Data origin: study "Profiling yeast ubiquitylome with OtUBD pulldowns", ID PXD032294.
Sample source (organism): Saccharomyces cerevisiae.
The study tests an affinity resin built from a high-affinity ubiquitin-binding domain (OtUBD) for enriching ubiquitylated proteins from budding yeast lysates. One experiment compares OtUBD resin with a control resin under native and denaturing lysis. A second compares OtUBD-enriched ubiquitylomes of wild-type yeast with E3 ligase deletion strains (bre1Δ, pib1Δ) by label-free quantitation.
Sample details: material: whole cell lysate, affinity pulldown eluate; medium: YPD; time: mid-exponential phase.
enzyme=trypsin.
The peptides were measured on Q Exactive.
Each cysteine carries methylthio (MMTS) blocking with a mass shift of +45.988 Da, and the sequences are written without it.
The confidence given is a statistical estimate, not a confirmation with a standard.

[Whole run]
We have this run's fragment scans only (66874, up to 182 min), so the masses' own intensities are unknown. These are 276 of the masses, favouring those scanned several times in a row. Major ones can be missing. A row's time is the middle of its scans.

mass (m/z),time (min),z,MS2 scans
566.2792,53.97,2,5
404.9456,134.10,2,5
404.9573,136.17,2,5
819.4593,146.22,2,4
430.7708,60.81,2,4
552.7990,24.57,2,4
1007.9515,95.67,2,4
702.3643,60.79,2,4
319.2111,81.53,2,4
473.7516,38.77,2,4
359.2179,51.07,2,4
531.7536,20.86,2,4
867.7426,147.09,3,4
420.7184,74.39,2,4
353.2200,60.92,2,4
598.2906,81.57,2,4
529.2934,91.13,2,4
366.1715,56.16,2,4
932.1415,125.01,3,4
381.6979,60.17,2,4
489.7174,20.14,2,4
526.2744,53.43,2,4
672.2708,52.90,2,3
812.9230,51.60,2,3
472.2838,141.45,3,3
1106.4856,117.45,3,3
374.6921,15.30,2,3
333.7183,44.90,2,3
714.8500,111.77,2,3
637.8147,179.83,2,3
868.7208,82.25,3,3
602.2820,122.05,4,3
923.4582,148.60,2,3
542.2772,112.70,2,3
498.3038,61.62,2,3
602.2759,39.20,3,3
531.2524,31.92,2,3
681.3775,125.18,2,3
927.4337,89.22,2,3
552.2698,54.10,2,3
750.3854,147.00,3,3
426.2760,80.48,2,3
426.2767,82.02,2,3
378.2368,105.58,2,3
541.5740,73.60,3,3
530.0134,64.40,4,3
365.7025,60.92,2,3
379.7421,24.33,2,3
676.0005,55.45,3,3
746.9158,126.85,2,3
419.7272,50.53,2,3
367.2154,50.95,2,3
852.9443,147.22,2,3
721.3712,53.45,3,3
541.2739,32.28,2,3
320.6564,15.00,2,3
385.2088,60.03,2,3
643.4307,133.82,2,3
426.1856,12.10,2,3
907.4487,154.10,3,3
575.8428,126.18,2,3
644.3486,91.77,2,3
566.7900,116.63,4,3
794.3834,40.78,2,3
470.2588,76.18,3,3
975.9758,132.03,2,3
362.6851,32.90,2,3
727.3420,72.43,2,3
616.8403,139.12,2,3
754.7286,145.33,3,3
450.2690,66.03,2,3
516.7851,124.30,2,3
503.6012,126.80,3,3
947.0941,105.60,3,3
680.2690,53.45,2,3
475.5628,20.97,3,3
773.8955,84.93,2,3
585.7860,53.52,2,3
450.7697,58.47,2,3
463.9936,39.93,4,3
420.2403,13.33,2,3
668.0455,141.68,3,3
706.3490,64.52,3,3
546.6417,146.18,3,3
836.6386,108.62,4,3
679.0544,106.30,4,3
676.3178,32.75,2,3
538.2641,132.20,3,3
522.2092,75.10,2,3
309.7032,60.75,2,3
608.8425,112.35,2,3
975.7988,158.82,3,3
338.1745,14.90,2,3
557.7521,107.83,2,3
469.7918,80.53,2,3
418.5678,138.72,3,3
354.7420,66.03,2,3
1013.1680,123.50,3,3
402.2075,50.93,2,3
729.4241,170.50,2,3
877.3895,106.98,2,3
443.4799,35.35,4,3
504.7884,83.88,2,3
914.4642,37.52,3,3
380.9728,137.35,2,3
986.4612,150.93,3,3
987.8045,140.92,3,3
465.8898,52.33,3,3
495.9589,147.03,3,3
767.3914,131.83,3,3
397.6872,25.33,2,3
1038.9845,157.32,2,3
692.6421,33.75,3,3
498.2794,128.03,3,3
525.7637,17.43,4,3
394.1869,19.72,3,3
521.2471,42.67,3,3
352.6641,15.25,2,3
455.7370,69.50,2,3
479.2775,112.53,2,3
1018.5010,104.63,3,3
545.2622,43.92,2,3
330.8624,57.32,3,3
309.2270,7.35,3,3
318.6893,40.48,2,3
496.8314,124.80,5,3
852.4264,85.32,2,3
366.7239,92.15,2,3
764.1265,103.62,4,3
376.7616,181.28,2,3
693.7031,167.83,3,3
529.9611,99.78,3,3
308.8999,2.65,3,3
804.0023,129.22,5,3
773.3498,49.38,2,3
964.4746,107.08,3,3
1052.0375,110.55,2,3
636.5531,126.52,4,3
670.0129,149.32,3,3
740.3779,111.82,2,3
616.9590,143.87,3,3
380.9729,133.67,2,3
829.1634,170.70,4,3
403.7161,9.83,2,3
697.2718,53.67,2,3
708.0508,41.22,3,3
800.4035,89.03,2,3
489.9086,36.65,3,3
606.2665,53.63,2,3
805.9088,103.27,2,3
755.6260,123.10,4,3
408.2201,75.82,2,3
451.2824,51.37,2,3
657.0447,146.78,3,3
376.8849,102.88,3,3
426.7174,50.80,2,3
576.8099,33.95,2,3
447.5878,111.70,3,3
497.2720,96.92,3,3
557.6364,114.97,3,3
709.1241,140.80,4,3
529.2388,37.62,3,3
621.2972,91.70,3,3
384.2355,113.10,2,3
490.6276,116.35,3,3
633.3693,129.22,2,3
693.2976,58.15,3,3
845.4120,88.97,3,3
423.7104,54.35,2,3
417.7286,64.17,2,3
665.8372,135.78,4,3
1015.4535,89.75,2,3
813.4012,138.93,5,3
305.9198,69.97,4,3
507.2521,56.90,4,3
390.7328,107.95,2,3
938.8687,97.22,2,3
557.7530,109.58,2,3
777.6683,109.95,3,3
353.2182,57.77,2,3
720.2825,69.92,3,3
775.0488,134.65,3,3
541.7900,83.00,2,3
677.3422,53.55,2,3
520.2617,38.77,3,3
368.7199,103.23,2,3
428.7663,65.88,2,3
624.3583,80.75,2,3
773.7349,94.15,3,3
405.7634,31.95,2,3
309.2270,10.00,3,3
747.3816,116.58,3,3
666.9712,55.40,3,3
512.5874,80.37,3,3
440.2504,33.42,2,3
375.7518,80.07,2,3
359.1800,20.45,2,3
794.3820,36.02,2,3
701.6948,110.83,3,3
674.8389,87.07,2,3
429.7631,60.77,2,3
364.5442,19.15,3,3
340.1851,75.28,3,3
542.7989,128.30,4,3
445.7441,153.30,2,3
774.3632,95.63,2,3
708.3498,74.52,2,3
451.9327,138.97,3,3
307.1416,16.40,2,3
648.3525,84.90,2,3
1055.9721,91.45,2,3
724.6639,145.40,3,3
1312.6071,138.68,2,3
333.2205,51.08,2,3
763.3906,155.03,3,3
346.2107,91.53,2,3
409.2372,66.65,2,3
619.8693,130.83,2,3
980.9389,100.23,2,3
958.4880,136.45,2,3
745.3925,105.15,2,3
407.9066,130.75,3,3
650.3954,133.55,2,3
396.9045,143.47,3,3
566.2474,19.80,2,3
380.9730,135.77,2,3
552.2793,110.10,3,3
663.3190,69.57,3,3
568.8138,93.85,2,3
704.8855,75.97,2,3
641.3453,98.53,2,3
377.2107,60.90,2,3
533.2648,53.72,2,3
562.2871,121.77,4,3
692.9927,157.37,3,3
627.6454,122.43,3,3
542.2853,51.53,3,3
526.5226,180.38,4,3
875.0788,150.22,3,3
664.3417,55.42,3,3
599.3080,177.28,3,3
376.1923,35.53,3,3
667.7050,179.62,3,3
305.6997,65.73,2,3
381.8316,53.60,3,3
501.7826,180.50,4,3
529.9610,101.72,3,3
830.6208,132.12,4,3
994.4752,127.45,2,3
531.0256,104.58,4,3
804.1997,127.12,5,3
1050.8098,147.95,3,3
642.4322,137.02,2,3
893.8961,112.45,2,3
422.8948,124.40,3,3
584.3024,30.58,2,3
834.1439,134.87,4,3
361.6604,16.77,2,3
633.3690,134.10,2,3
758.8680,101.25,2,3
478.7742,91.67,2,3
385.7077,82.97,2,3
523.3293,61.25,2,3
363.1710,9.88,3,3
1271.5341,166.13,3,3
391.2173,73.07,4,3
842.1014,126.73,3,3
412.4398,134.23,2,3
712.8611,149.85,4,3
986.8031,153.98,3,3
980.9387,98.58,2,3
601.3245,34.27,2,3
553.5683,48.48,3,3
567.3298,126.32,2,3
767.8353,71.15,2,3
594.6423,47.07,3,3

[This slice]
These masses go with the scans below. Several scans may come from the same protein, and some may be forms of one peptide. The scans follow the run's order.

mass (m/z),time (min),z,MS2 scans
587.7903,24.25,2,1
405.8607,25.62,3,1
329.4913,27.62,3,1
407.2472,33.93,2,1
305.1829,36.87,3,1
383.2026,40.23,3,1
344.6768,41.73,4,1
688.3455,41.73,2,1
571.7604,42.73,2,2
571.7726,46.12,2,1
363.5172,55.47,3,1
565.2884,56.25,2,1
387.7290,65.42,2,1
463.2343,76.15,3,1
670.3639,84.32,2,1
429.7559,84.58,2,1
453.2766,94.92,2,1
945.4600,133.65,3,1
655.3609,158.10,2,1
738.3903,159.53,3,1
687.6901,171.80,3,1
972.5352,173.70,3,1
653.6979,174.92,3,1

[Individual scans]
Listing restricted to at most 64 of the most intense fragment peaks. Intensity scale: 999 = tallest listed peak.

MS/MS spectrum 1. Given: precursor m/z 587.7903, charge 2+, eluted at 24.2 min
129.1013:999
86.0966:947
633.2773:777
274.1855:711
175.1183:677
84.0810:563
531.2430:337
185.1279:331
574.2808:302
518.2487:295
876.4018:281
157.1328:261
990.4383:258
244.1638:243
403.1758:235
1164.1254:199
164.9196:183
Top candidate: IANDKDDEVR
ID confidence: 99%
Assignments: [(175.1183, "y(1)"), (274.1855, "y(2)"), (518.2487, "y(4)"), (633.2773, "y(5)"), (876.4018, "y(7)"), (990.4383, "y(8)"), (531.2430, "y(9)^2"), (185.1279, "b(2)"), (157.1328, "a(2)"), (84.0810, "K-NH3 immonium"), (86.0966, "L/I immonium")]

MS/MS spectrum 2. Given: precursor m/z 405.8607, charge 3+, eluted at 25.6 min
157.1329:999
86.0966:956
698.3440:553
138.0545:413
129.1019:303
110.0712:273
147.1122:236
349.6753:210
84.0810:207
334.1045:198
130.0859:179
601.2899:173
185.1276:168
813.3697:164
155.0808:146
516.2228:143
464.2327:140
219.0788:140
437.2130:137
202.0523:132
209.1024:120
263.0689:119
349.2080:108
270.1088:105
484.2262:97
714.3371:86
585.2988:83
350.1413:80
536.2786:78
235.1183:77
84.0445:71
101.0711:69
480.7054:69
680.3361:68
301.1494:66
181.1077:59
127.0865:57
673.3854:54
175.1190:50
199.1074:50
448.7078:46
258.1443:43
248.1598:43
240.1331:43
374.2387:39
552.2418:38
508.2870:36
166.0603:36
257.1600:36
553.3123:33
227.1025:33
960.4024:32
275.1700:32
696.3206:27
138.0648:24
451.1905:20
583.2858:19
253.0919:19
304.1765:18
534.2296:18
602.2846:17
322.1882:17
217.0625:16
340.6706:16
Top candidate: AIAM(+15.99)DPHDTTK
ID confidence: 99%
Assignments: [(147.1122, "y(1)"), (248.1598, "y(2)"), (349.2080, "y(3)"), (464.2327, "y(4)"), (601.2899, "y(5)"), (301.1494, "y(5)^2"), (698.3440, "y(6)"), (349.6753, "y(6)^2"), (813.3697, "y(7)"), (960.4024, "y(8)"), (480.7054, "y(8)^2"), (516.2228, "y(9)^2"), (185.1276, "b(2)"), (129.1019, "y(1)-H2O"), (130.0859, "y(1)-NH3"), (583.2858, "y(5)-H2O"), (680.3361, "y(6)-H2O"), (340.6706, "y(6)-H2O^2"), (448.7078, "y(8)-CH4SO^2"), (484.2262, "y(9)-CH4SO^2"), (157.1329, "a(2)"), (219.0788, "internal AM(+15.99)"), (235.1183, "internal PH"), (253.0919, "internal HD"), (263.0689, "internal M(+15.99)D"), (334.1045, "internal AM(+15.99)D"), (350.1413, "internal DPH"), (451.1905, "internal PHDT"), (552.2418, "internal PHDTT"), (84.0810, "K-NH3 immonium"), (86.0966, "L/I immonium"), (110.0712, "H immonium")]
Looks chimeric with: HALDVQK (2+, m/z 405.73): b(2) 209.1024, y(2) 275.1700, b(3) 322.1882, y(3) 374.2387, b(4) 437.2130, b(5) 536.2786, y(6) 673.3854

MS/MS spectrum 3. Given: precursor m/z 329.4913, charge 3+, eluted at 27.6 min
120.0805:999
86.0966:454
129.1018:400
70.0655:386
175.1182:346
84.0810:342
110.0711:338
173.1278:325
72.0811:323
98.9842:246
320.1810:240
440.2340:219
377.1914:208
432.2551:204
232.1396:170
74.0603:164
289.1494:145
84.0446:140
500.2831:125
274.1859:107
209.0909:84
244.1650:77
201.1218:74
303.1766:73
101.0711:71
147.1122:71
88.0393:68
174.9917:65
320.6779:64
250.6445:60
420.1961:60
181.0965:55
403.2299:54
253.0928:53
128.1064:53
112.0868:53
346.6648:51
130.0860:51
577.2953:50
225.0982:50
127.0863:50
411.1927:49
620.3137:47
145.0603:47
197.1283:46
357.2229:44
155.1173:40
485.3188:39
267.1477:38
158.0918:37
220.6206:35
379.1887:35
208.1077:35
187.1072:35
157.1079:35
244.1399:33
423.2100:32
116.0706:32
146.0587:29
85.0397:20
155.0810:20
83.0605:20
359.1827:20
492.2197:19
Top candidate: FFDHHQR
ID confidence: 99%
Assignments: [(175.1182, "y(1)"), (303.1766, "y(2)"), (440.2340, "y(3)"), (220.6206, "y(3)^2"), (577.2953, "y(4)"), (289.1494, "y(4)^2"), (346.6648, "y(5)^2"), (420.1961, "y(6)^2"), (157.1079, "y(1)-H2O"), (158.0918, "y(1)-NH3"), (423.2100, "y(3)-NH3"), (411.1927, "y(6)-H2O^2"), (267.1477, "a(2)"), (84.0446, "Q-NH3 immonium"), (88.0393, "D immonium"), (101.0711, "Q immonium"), (110.0711, "H immonium"), (112.0868, "R-NH3 immonium"), (120.0805, "F immonium")]
Looks chimeric with: RSLKPEVR (3+, m/z 328.87): b(2) 244.1399, y(2) 274.1859, b(3) 357.2229, y(3) 403.2299, b(4) 485.3188, y(4) 500.2831

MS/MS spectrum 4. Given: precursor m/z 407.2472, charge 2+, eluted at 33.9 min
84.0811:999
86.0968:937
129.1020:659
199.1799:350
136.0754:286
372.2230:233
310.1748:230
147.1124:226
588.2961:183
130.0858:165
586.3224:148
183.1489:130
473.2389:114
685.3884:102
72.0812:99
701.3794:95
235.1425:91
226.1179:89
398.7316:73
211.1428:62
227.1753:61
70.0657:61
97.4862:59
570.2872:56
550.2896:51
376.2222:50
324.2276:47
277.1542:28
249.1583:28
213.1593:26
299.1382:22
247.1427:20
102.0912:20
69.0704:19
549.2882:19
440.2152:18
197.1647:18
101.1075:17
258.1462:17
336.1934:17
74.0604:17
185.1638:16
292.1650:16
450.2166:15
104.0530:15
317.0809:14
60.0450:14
Top candidate: unidentified

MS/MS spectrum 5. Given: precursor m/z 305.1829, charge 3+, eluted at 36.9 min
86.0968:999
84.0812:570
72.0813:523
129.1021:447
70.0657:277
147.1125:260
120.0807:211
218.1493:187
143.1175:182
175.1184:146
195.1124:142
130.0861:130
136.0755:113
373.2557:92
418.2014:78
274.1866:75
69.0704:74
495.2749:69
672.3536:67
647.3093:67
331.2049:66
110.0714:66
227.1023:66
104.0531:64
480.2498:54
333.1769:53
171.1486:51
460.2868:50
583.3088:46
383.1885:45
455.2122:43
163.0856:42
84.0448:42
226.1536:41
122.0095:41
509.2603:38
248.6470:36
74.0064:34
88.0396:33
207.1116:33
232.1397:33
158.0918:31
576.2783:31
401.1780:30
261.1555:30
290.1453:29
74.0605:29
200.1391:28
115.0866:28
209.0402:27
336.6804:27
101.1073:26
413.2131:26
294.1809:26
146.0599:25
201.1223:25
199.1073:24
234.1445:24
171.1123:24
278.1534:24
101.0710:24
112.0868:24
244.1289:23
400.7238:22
Top candidate: IKPEIDAK
ID confidence: 99%
Assignments: [(147.1125, "y(1)"), (74.0605, "y(1)^2"), (218.1493, "y(2)"), (333.1769, "y(3)"), (672.3536, "y(6)"), (336.6804, "y(6)^2"), (400.7238, "y(7)^2"), (129.1021, "y(1)-H2O"), (130.0861, "y(1)-NH3"), (200.1391, "y(2)-H2O"), (201.1223, "y(2)-NH3"), (455.2122, "internal PEID"), (70.0657, "P immonium"), (84.0448, "E-H2O immonium"), (84.0812, "K-NH3 immonium"), (86.0968, "L/I immonium"), (88.0396, "D immonium"), (101.1073, "K immonium")]

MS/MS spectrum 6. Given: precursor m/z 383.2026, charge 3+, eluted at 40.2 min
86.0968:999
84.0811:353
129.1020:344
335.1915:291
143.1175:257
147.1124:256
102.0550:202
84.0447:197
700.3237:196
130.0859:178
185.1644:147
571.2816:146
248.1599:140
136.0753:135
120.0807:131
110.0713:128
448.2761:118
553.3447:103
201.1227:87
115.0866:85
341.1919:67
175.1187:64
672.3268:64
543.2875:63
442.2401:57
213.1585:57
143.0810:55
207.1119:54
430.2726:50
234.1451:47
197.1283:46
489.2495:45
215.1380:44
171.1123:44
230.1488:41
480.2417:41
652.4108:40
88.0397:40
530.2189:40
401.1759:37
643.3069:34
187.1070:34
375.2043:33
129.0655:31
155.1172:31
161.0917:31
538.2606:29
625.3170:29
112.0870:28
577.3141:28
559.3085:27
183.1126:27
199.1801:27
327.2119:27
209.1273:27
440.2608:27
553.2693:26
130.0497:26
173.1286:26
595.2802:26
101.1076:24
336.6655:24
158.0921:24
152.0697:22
Top candidate: GLRDEELSTK
ID confidence: 99%
Assignments: [(147.1124, "y(1)"), (248.1599, "y(2)"), (335.1915, "y(3)"), (448.2761, "y(4)"), (577.3141, "y(5)"), (489.2495, "y(8)^2"), (171.1123, "b(2)"), (327.2119, "b(3)"), (442.2401, "b(4)"), (571.2816, "b(5)"), (700.3237, "b(6)"), (129.1020, "y(1)-H2O"), (130.0859, "y(1)-NH3"), (230.1488, "y(2)-H2O"), (559.3085, "y(5)-H2O"), (480.2417, "y(8)-H2O^2"), (553.2693, "b(5)-H2O"), (143.1175, "a(2)"), (543.2875, "a(5)"), (672.3268, "a(6)"), (173.1286, "internal LS-CO"), (183.1126, "internal LS-H2O"), (201.1227, "internal LS"), (401.1759, "internal RDE"), (530.2189, "internal RDEE"), (84.0447, "E-H2O immonium"), (84.0811, "K-NH3 immonium"), (86.0968, "L/I immonium"), (88.0397, "D immonium"), (101.1076, "K immonium"), (102.0550, "E immonium"), (112.0870, "R-NH3 immonium")]

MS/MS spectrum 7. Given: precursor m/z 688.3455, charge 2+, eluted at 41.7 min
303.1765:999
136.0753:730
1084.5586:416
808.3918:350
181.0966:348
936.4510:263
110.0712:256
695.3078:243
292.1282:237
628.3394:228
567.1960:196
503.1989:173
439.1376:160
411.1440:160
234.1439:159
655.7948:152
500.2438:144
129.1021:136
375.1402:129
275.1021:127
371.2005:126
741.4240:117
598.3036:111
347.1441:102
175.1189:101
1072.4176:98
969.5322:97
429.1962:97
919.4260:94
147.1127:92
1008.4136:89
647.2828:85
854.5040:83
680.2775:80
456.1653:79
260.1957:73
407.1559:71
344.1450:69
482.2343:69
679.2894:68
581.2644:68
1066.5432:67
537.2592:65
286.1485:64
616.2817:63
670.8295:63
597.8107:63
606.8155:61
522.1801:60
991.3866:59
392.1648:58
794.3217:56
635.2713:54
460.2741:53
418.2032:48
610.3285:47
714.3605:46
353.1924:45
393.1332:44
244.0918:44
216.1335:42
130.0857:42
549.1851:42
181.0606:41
Top candidate: YQDDLIKEHSK
ID confidence: 99%
Assignments: [(147.1127, "y(1)"), (234.1439, "y(2)"), (371.2005, "y(3)"), (500.2438, "y(4)"), (628.3394, "y(5)"), (741.4240, "y(6)"), (854.5040, "y(7)"), (969.5322, "y(8)"), (1084.5586, "y(9)"), (606.8155, "y(10)^2"), (292.1282, "b(2)"), (407.1559, "b(3)"), (522.1801, "b(4)"), (635.2713, "b(5)"), (129.1021, "y(1)-H2O"), (130.0857, "y(1)-NH3"), (216.1335, "y(2)-H2O"), (353.1924, "y(3)-H2O"), (482.2343, "y(4)-H2O"), (610.3285, "y(5)-H2O"), (1066.5432, "y(9)-H2O"), (597.8107, "y(10)-H2O^2"), (598.3036, "y(10)-NH3^2"), (275.1021, "b(2)-NH3"), (244.0918, "internal QD"), (344.1450, "internal DDL"), (110.0712, "H immonium"), (136.0753, "Y immonium")]

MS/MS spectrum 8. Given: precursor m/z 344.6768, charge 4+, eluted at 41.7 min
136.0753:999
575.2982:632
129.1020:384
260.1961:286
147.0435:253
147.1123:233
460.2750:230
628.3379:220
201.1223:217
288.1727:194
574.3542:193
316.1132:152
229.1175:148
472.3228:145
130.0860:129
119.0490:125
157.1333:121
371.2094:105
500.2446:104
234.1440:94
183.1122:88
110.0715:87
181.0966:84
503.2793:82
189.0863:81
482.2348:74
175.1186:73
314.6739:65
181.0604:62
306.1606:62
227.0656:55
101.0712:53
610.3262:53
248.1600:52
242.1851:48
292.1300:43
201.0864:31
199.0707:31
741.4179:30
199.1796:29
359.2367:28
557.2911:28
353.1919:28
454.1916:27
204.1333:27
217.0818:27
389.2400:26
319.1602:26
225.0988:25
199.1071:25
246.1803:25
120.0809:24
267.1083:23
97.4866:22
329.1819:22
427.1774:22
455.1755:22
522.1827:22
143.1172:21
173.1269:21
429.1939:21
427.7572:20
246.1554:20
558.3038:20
Same neutral mass as scan 7, in a different charge state and at about the same time. Recurring here: that scan's b(2), b(4), y(1), y(2), y(4), y(5) and y(6).
Top candidate: YQDDLIKEHSK
ID confidence: 99%
Assignments: [(147.1123, "y(1)"), (234.1440, "y(2)"), (500.2446, "y(4)"), (628.3379, "y(5)"), (314.6739, "y(5)^2"), (741.4179, "y(6)"), (427.7572, "y(7)^2"), (292.1300, "b(2)"), (522.1827, "b(4)"), (129.1020, "y(1)-H2O"), (130.0860, "y(1)-NH3"), (353.1919, "y(3)-H2O"), (482.2348, "y(4)-H2O"), (610.3262, "y(5)-H2O"), (306.1606, "y(5)-NH3^2"), (101.0712, "Q immonium"), (110.0715, "H immonium"), (136.0753, "Y immonium")]

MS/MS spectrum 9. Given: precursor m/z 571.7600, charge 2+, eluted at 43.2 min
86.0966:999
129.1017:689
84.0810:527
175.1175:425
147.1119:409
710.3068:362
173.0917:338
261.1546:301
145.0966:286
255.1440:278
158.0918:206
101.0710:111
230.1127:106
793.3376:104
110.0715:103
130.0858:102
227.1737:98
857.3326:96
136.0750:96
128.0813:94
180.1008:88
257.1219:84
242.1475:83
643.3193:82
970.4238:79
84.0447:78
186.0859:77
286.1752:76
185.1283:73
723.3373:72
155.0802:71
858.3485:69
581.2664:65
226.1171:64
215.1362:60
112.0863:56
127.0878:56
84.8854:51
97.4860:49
Top candidate: TALM(+15.99)EQYDR
ID confidence: 99%
Assignments: [(175.1175, "y(1)"), (581.2664, "y(4)"), (710.3068, "y(5)"), (857.3326, "y(6)"), (970.4238, "y(7)"), (173.0917, "b(2)"), (286.1752, "b(3)"), (158.0918, "y(1)-NH3"), (155.0802, "b(2)-H2O"), (145.0966, "a(2)"), (185.1283, "internal AL"), (84.0447, "E-H2O immonium"), (86.0966, "L/I immonium"), (101.0710, "Q immonium"), (112.0863, "R-NH3 immonium"), (136.0750, "Y immonium")]

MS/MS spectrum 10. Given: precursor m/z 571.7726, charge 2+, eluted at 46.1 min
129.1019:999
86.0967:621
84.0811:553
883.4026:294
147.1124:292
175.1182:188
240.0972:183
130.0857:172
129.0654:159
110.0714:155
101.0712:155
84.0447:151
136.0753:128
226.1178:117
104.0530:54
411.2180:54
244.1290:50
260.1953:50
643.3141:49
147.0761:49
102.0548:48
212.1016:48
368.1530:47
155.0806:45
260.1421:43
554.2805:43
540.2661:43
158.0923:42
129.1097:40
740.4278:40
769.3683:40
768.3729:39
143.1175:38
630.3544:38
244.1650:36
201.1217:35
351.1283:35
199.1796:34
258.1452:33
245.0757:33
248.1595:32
Top candidate: MKDIDEYTK
ID confidence: 99%
Assignments: [(147.1124, "y(1)"), (248.1595, "y(2)"), (411.2180, "y(3)"), (540.2661, "y(4)"), (768.3729, "y(6)"), (883.4026, "y(7)"), (260.1421, "b(2)"), (129.1019, "y(1)-H2O"), (130.0857, "y(1)-NH3"), (84.0447, "E-H2O immonium"), (84.0811, "K-NH3 immonium"), (86.0967, "L/I immonium"), (102.0548, "E immonium"), (104.0530, "M immonium"), (136.0753, "Y immonium")]

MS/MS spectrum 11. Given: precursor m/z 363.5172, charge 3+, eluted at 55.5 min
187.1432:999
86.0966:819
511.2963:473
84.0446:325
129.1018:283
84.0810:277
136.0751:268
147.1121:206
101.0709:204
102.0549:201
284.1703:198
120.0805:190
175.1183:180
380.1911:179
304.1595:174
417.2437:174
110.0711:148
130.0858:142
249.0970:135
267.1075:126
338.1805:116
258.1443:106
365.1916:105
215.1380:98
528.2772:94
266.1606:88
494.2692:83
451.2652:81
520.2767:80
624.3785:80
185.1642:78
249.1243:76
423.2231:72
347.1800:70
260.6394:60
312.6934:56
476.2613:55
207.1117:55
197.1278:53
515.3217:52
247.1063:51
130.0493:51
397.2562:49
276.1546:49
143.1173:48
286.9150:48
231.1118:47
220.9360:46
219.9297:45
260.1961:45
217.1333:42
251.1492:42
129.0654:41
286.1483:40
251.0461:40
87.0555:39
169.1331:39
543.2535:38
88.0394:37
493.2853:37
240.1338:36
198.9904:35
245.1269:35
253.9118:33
Top candidate: EHLYELER
ID confidence: 99%
Assignments: [(175.1183, "y(1)"), (304.1595, "y(2)"), (417.2437, "y(3)"), (267.1075, "b(2)"), (380.1911, "b(3)"), (543.2535, "b(4)"), (286.1483, "y(2)-H2O"), (528.2772, "y(4)-H2O"), (249.0970, "b(2)-H2O"), (102.0549, "a(1)"), (84.0446, "E-H2O immonium"), (86.0966, "L/I immonium"), (110.0711, "H immonium"), (136.0751, "Y immonium")]

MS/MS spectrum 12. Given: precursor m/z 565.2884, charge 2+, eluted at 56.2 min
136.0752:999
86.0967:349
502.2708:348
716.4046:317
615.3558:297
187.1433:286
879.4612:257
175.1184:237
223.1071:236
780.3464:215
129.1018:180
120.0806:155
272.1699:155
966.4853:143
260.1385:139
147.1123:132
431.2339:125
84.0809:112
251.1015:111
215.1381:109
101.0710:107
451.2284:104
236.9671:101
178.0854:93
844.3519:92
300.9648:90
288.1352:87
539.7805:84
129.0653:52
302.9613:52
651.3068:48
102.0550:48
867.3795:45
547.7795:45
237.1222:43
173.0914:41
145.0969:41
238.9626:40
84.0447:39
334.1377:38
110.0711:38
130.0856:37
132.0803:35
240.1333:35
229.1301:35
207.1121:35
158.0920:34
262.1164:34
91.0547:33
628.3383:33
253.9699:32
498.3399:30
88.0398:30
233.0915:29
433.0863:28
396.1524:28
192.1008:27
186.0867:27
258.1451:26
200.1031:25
Top candidate: YSYTLAQQR
ID confidence: 90%
Assignments: [(175.1184, "y(1)"), (431.2339, "y(3)"), (502.2708, "y(4)"), (615.3558, "y(5)"), (716.4046, "y(6)"), (879.4612, "y(7)"), (966.4853, "y(8)"), (251.1015, "b(2)"), (158.0920, "y(1)-NH3"), (233.0915, "b(2)-H2O"), (396.1524, "b(3)-H2O"), (223.1071, "a(2)"), (187.1433, "internal TL-CO"), (200.1031, "internal AQ"), (215.1381, "internal TL"), (84.0447, "Q-NH3 immonium"), (86.0967, "L/I immonium"), (101.0710, "Q immonium"), (136.0752, "Y immonium")]

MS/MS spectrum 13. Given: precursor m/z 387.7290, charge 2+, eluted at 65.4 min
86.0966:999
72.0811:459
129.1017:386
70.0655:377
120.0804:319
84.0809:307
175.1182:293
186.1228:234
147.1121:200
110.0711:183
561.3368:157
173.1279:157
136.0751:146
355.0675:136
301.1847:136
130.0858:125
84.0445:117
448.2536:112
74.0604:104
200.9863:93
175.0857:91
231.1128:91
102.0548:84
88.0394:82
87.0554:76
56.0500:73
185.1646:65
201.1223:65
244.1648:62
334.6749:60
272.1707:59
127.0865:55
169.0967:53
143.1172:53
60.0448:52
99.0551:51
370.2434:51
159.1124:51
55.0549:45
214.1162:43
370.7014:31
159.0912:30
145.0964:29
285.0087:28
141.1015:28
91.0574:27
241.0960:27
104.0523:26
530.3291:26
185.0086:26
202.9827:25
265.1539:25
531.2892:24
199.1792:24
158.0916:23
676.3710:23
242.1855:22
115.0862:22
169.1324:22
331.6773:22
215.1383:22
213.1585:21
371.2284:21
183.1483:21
Top candidate: NVIFGPK
ID confidence: 98%
Assignments: [(147.1121, "y(1)"), (244.1648, "y(2)"), (301.1847, "y(3)"), (448.2536, "y(4)"), (561.3368, "y(5)"), (214.1162, "b(2)"), (531.2892, "b(5)"), (129.1017, "y(1)-H2O"), (130.0858, "y(1)-NH3"), (87.0554, "a(1)"), (186.1228, "a(2)"), (185.1646, "internal VI-CO"), (213.1585, "internal VI"), (70.0655, "P immonium"), (72.0811, "V immonium"), (84.0809, "K-NH3 immonium"), (86.0966, "L/I immonium"), (120.0804, "F immonium")]

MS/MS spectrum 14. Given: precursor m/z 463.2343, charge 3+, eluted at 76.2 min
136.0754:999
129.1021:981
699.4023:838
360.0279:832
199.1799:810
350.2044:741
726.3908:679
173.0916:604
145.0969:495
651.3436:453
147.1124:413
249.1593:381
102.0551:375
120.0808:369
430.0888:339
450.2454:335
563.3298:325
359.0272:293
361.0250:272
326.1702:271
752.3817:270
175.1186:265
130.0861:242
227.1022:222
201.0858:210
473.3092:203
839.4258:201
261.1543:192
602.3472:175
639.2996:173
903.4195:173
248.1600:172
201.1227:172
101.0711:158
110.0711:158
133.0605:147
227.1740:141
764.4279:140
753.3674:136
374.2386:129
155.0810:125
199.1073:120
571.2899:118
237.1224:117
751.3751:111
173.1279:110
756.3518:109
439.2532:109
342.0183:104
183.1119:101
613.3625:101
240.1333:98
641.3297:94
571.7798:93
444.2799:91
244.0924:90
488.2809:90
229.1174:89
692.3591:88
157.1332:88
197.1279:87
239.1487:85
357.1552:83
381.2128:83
Top candidate: IDQKFDLM(+15.99)YAK
ID confidence: 99%
Assignments: [(147.1124, "y(1)"), (381.2128, "y(3)"), (641.3297, "y(5)"), (756.3518, "y(6)"), (903.4195, "y(7)"), (229.1174, "b(2)"), (129.1021, "y(1)-H2O"), (130.0861, "y(1)-NH3"), (692.3591, "y(6)-CH4SO"), (839.4258, "y(7)-CH4SO"), (571.2899, "y(9)-H2O^2"), (571.7798, "y(9)-NH3^2"), (201.1227, "a(2)"), (101.0711, "Q immonium"), (120.0808, "F immonium"), (136.0754, "Y immonium")]

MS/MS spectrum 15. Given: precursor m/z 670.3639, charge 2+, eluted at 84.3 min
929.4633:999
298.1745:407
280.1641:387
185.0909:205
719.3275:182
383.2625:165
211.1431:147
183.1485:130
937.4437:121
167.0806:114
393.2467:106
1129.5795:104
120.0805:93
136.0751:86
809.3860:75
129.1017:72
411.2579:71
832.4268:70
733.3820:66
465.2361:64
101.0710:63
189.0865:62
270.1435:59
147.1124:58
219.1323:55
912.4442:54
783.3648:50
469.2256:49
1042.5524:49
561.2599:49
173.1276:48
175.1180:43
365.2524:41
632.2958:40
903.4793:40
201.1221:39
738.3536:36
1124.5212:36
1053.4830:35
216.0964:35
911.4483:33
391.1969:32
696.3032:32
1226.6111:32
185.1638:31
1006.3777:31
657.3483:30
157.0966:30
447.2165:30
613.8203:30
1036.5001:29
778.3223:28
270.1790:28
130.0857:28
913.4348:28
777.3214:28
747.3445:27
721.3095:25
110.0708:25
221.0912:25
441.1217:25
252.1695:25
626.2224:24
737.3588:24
Top candidate: IPSIPISANQGDK
ID confidence: 99%
Assignments: [(147.1124, "y(1)"), (447.2165, "y(4)"), (561.2599, "y(5)"), (632.2958, "y(6)"), (719.3275, "y(7)"), (929.4633, "y(9)"), (465.2361, "y(9)^2"), (1042.5524, "y(10)"), (1129.5795, "y(11)"), (613.8203, "y(12)^2"), (211.1431, "b(2)"), (298.1745, "b(3)"), (411.2579, "b(4)"), (129.1017, "y(1)-H2O"), (130.0857, "y(1)-NH3"), (911.4483, "y(9)-H2O"), (912.4442, "y(9)-NH3"), (280.1641, "b(3)-H2O"), (393.2467, "b(4)-H2O"), (183.1485, "a(2)"), (270.1790, "a(3)"), (383.2625, "a(4)"), (157.0966, "internal PS-CO"), (167.0806, "internal PS-H2O"), (173.1276, "internal SI-CO"), (185.0909, "internal PS"), (201.1221, "internal SI"), (101.0710, "Q immonium")]

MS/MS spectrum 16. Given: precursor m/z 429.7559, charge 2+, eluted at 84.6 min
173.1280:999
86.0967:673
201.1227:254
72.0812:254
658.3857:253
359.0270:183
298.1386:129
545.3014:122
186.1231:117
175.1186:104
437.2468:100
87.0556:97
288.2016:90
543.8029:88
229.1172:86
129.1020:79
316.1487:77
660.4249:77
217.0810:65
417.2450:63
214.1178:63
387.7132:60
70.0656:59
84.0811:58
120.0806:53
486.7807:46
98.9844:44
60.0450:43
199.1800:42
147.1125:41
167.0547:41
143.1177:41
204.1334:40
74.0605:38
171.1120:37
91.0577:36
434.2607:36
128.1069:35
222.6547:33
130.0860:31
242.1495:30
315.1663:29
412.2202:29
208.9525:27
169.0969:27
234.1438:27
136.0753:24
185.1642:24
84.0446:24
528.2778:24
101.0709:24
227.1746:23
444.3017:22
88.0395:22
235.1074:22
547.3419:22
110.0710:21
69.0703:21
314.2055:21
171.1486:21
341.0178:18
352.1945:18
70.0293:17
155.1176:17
Top candidate: SILQEIR
ID confidence: 99%
Assignments: [(175.1186, "y(1)"), (288.2016, "y(2)"), (417.2450, "y(3)"), (545.3014, "y(4)"), (658.3857, "y(5)"), (201.1227, "b(2)"), (314.2055, "b(3)"), (528.2778, "y(4)-NH3"), (60.0450, "a(1)"), (173.1280, "a(2)"), (199.1800, "internal IL-CO"), (227.1746, "internal IL"), (242.1495, "internal LQ"), (84.0446, "E-H2O immonium"), (86.0967, "L/I immonium"), (101.0709, "Q immonium")]

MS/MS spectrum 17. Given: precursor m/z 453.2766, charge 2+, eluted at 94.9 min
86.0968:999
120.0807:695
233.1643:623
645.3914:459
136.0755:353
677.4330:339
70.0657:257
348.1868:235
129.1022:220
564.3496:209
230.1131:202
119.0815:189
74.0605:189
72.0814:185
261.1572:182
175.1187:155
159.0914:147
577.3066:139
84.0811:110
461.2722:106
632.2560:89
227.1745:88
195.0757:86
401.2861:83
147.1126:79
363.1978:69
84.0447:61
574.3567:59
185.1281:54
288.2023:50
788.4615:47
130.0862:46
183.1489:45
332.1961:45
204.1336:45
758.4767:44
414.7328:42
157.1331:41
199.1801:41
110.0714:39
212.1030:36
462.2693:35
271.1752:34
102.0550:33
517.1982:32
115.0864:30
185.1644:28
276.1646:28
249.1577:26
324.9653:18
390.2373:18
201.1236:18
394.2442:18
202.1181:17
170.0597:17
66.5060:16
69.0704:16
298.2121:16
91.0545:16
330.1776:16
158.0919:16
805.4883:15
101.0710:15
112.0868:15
Top candidate: FIALISGGK
ID confidence: 99%
Assignments: [(147.1126, "y(1)"), (204.1336, "y(2)"), (348.1868, "y(4)"), (461.2722, "y(5)"), (574.3567, "y(6)"), (758.4767, "y(8)"), (261.1572, "b(2)"), (332.1961, "b(3)"), (645.3914, "b(6)"), (129.1022, "y(1)-H2O"), (130.0862, "y(1)-NH3"), (330.1776, "y(4)-H2O"), (233.1643, "a(2)"), (157.1331, "internal IA-CO"), (185.1281, "internal IA"), (199.1801, "internal LI-CO"), (201.1236, "internal IS"), (227.1745, "internal LI"), (298.2121, "internal IAL"), (84.0811, "K-NH3 immonium"), (86.0968, "L/I immonium"), (120.0807, "F immonium")]

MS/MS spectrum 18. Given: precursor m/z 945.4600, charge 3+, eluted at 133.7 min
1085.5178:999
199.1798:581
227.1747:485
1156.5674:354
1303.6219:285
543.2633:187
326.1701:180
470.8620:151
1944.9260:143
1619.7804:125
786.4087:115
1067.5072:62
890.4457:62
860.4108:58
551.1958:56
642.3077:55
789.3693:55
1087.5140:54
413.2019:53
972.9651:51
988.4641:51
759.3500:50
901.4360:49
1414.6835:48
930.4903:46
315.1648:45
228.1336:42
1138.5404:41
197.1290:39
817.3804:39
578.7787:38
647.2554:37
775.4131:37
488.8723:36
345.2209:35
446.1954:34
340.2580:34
Top candidate: IILNSSCLPVESTQFAPSDSNSHTLK
ID confidence: 90%
Assignments: [(786.4087, "y(7)"), (901.4360, "y(8)"), (988.4641, "y(9)"), (1085.5178, "y(10)"), (543.2633, "y(10)^2"), (578.7787, "y(11)^2"), (1303.6219, "y(12)"), (1944.9260, "y(18)"), (972.9651, "y(18)^2"), (227.1747, "b(2)"), (340.2580, "b(3)"), (890.4457, "b(8)"), (1067.5072, "y(10)-H2O"), (1138.5404, "y(11)-H2O"), (759.3500, "b(7)-H2O"), (199.1798, "a(2)"), (197.1290, "internal PV"), (228.1336, "internal LN"), (315.1648, "internal LNS"), (326.1701, "internal PVE"), (413.2019, "internal PVES"), (642.3077, "internal PVESTQ")]

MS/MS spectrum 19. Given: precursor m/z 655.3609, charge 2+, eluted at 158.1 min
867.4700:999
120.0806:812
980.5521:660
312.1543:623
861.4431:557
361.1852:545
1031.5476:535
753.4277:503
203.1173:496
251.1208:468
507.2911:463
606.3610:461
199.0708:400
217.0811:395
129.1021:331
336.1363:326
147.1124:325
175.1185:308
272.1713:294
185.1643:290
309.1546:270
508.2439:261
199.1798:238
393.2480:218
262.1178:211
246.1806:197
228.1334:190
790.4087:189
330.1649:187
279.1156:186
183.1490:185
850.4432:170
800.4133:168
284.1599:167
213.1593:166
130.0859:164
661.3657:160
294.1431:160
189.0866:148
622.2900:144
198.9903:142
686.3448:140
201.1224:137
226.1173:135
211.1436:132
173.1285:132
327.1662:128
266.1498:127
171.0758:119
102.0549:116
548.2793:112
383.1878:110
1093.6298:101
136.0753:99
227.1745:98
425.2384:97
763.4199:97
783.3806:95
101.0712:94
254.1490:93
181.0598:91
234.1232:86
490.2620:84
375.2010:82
Top candidate: ESILNFVNFVK
ID confidence: 99%
Assignments: [(147.1124, "y(1)"), (246.1806, "y(2)"), (393.2480, "y(3)"), (507.2911, "y(4)"), (606.3610, "y(5)"), (753.4277, "y(6)"), (867.4700, "y(7)"), (980.5521, "y(8)"), (1093.6298, "y(9)"), (217.0811, "b(2)"), (330.1649, "b(3)"), (129.1021, "y(1)-H2O"), (130.0859, "y(1)-NH3"), (490.2620, "y(4)-NH3"), (850.4432, "y(7)-NH3"), (199.0708, "b(2)-H2O"), (312.1543, "b(3)-H2O"), (425.2384, "b(4)-H2O"), (686.3448, "b(6)-H2O"), (102.0549, "a(1)"), (189.0866, "a(2)"), (173.1285, "internal SI-CO"), (199.1798, "internal IL-CO"), (201.1224, "internal SI"), (227.1745, "internal IL"), (228.1334, "internal LN"), (234.1232, "internal NF-CO"), (262.1178, "internal NF"), (361.1852, "internal NFV"), (375.2010, "internal LNF"), (120.0806, "F immonium")]

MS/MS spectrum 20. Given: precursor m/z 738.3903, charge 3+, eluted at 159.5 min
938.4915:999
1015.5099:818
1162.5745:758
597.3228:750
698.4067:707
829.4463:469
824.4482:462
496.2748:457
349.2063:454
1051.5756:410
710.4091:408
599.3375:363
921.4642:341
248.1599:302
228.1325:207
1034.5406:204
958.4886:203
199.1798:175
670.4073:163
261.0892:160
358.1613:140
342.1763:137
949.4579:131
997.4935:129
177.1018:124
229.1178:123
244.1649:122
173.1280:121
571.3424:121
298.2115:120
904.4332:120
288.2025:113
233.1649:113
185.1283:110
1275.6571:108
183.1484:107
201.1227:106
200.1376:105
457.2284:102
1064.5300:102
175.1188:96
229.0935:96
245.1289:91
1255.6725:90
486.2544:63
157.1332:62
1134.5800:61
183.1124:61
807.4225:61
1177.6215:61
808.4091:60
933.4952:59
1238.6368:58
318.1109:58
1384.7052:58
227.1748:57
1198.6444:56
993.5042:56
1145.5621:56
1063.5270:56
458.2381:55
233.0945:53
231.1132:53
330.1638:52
Top candidate: KLDEIVMEGFLNNLTFTTK
ID confidence: 99%
Assignments: [(248.1599, "y(2)"), (349.2063, "y(3)"), (496.2748, "y(4)"), (597.3228, "y(5)"), (710.4091, "y(6)"), (824.4482, "y(7)"), (938.4915, "y(8)"), (1051.5756, "y(9)"), (1198.6444, "y(10)"), (1255.6725, "y(11)"), (1384.7052, "y(12)"), (486.2544, "b(4)"), (599.3375, "b(5)"), (698.4067, "b(6)"), (829.4463, "b(7)"), (958.4886, "b(8)"), (1015.5099, "b(9)"), (1162.5745, "b(10)"), (1275.6571, "b(11)"), (807.4225, "y(7)-NH3"), (921.4642, "y(8)-NH3"), (1034.5406, "y(9)-NH3"), (1238.6368, "y(11)-NH3"), (997.4935, "b(9)-H2O"), (571.3424, "a(5)"), (670.4073, "a(6)"), (1134.5800, "a(10)"), (200.1376, "internal LN-CO"), (201.1227, "internal LD-CO"), (228.1325, "internal LN"), (229.0935, "internal NN"), (229.1178, "internal LD"), (231.1132, "internal VM"), (233.0945, "internal ME-CO"), (261.0892, "internal ME"), (318.1109, "internal MEG"), (342.1763, "internal LNN"), (358.1613, "internal LDE"), (457.2284, "internal DEIV")]

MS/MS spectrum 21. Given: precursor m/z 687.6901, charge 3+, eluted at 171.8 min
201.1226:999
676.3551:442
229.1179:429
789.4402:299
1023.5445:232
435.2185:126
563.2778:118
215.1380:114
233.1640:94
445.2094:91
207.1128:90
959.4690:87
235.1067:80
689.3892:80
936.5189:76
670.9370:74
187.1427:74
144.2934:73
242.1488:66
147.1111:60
Top candidate: DIISFIDAYSFILQNSSK
ID confidence: 99%
Assignments: [(147.1111, "y(1)"), (435.2185, "y(4)"), (563.2778, "y(5)"), (676.3551, "y(6)"), (789.4402, "y(7)"), (936.5189, "y(8)"), (1023.5445, "y(9)"), (229.1179, "b(2)"), (689.3892, "b(6)"), (201.1226, "a(2)"), (207.1128, "internal SF-CO"), (235.1067, "internal SF"), (242.1488, "internal LQ")]

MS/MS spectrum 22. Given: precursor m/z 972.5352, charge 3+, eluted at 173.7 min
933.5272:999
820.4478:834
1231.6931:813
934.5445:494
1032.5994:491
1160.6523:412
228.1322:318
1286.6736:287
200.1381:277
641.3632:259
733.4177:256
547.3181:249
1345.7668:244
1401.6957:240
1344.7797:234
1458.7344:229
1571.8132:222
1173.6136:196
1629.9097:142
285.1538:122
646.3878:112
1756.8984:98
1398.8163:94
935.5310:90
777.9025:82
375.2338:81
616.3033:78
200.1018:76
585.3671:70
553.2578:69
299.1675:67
Top candidate: NLGISRPSFSNLN(+0.98)GLIAQVISSVTASLR
ID confidence: 98%
Assignments: [(375.2338, "y(3)"), (547.3181, "y(5)"), (646.3878, "y(6)"), (733.4177, "y(7)"), (820.4478, "y(8)"), (933.5272, "y(9)"), (1032.5994, "y(10)"), (1160.6523, "y(11)"), (1231.6931, "y(12)"), (1344.7797, "y(13)"), (1629.9097, "y(16)"), (228.1322, "b(2)"), (285.1538, "b(3)"), (641.3632, "b(6)"), (1173.6136, "b(11)"), (1286.6736, "b(12)"), (1401.6957, "b(13)"), (1458.7344, "b(14)"), (1571.8132, "b(15)"), (777.9025, "b(15)-NH3^2"), (200.1381, "a(2)"), (200.1018, "internal AQ"), (299.1675, "internal AQV")]

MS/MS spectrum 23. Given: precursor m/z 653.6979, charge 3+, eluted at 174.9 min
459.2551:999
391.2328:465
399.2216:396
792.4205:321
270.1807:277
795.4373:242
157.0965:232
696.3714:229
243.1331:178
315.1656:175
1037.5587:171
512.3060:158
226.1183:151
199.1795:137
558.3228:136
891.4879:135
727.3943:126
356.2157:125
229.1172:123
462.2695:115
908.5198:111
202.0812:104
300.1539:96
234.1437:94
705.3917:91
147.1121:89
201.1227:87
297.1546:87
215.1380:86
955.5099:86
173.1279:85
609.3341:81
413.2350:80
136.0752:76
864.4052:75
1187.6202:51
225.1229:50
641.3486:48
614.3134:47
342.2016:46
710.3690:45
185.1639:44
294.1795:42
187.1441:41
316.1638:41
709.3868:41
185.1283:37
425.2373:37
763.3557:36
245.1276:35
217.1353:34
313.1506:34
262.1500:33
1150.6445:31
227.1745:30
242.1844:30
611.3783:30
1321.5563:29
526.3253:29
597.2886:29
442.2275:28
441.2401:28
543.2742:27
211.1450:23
Top candidate: NSIVEALIDIVSFVPQSK
ID confidence: 99%
Assignments: [(147.1121, "y(1)"), (234.1437, "y(2)"), (459.2551, "y(4)"), (558.3228, "y(5)"), (705.3917, "y(6)"), (792.4205, "y(7)"), (891.4879, "y(8)"), (202.0812, "b(2)"), (315.1656, "b(3)"), (543.2742, "b(5)"), (614.3134, "b(6)"), (727.3943, "b(7)"), (955.5099, "b(9)"), (441.2401, "y(4)-H2O"), (442.2275, "y(4)-NH3"), (297.1546, "b(3)-H2O"), (597.2886, "b(6)-NH3"), (709.3868, "b(7)-H2O"), (710.3690, "b(7)-NH3"), (300.1539, "internal VEA"), (313.1506, "internal PQS"), (342.2016, "internal IVE"), (413.2350, "internal IVEA")]

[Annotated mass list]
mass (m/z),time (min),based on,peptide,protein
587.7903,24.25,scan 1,IANDKDDEVR,SEC21
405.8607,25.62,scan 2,AIAM(+15.99)DPHDTTK,CBR1
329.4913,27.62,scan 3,FFDHHQR,YER156C
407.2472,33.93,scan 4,unknown,-
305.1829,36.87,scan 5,IKPEIDAK,ATP7
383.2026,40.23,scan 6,GLRDEELSTK,YER156C
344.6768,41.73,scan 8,YQDDLIKEHSK,HCH1
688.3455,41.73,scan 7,YQDDLIKEHSK,HCH1
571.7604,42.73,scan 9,TALM(+15.99)EQYDR,YPP1
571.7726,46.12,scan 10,MKDIDEYTK,OTU2
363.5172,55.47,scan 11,EHLYELER,YER156C
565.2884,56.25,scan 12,YSYTLAQQR,YPP1
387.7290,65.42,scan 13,NVIFGPK,TRE1
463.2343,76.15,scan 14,IDQKFDLM(+15.99)YAK,TUB3
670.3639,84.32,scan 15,IPSIPISANQGDK,TRE1
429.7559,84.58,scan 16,SILQEIR,POP5
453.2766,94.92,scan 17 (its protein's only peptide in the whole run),FIALISGGK,DPH6 (rests on one peptide)
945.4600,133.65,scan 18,IILNSSCLPVESTQFAPSDSNSHTLK,SEC21
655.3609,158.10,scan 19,ESILNFVNFVK,YPP1
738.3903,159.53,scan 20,KLDEIVMEGFLNNLTFTTK,SEC21
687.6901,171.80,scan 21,DIISFIDAYSFILQNSSK,YPP1
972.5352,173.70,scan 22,NLGISRPSFSNLN(+0.98)GLIAQVISSVTASLR,TUB3
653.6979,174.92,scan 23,NSIVEALIDIVSFVPQSK,SEC21

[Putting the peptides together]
- Scans 1, 18, 20 and 23: 4 peptides of Coatomer subunit gamma (SEC21, P32074). These scans cover residues 434-451, 537-546, 773-791 and 862-887 of its 935 residues.
- Scans 3, 6 and 11: 3 peptides of MYG1 protein YER156C (YER156C, P40093). These scans cover residues 73-79, 245-252 and 296-305 of its 338 residues.
- Scans 9, 12, 19 and 21: 4 peptides of Cargo-transport protein YPP1 (YPP1, P46951). These scans cover residues 136-144, 335-345, 360-377 and 497-505 of its 817 residues.
- Scans 13 and 15: 2 peptides of Uncharacterized protein TRE1 (TRE1, Q08919). These scans cover residues 352-364 and 716-722 of its 783 residues.
- Scans 14 and 22: 2 peptides of Tubulin alpha-3 chain (TUB3, P09734). These scans cover residues 217-244 and 392-402 of its 445 residues.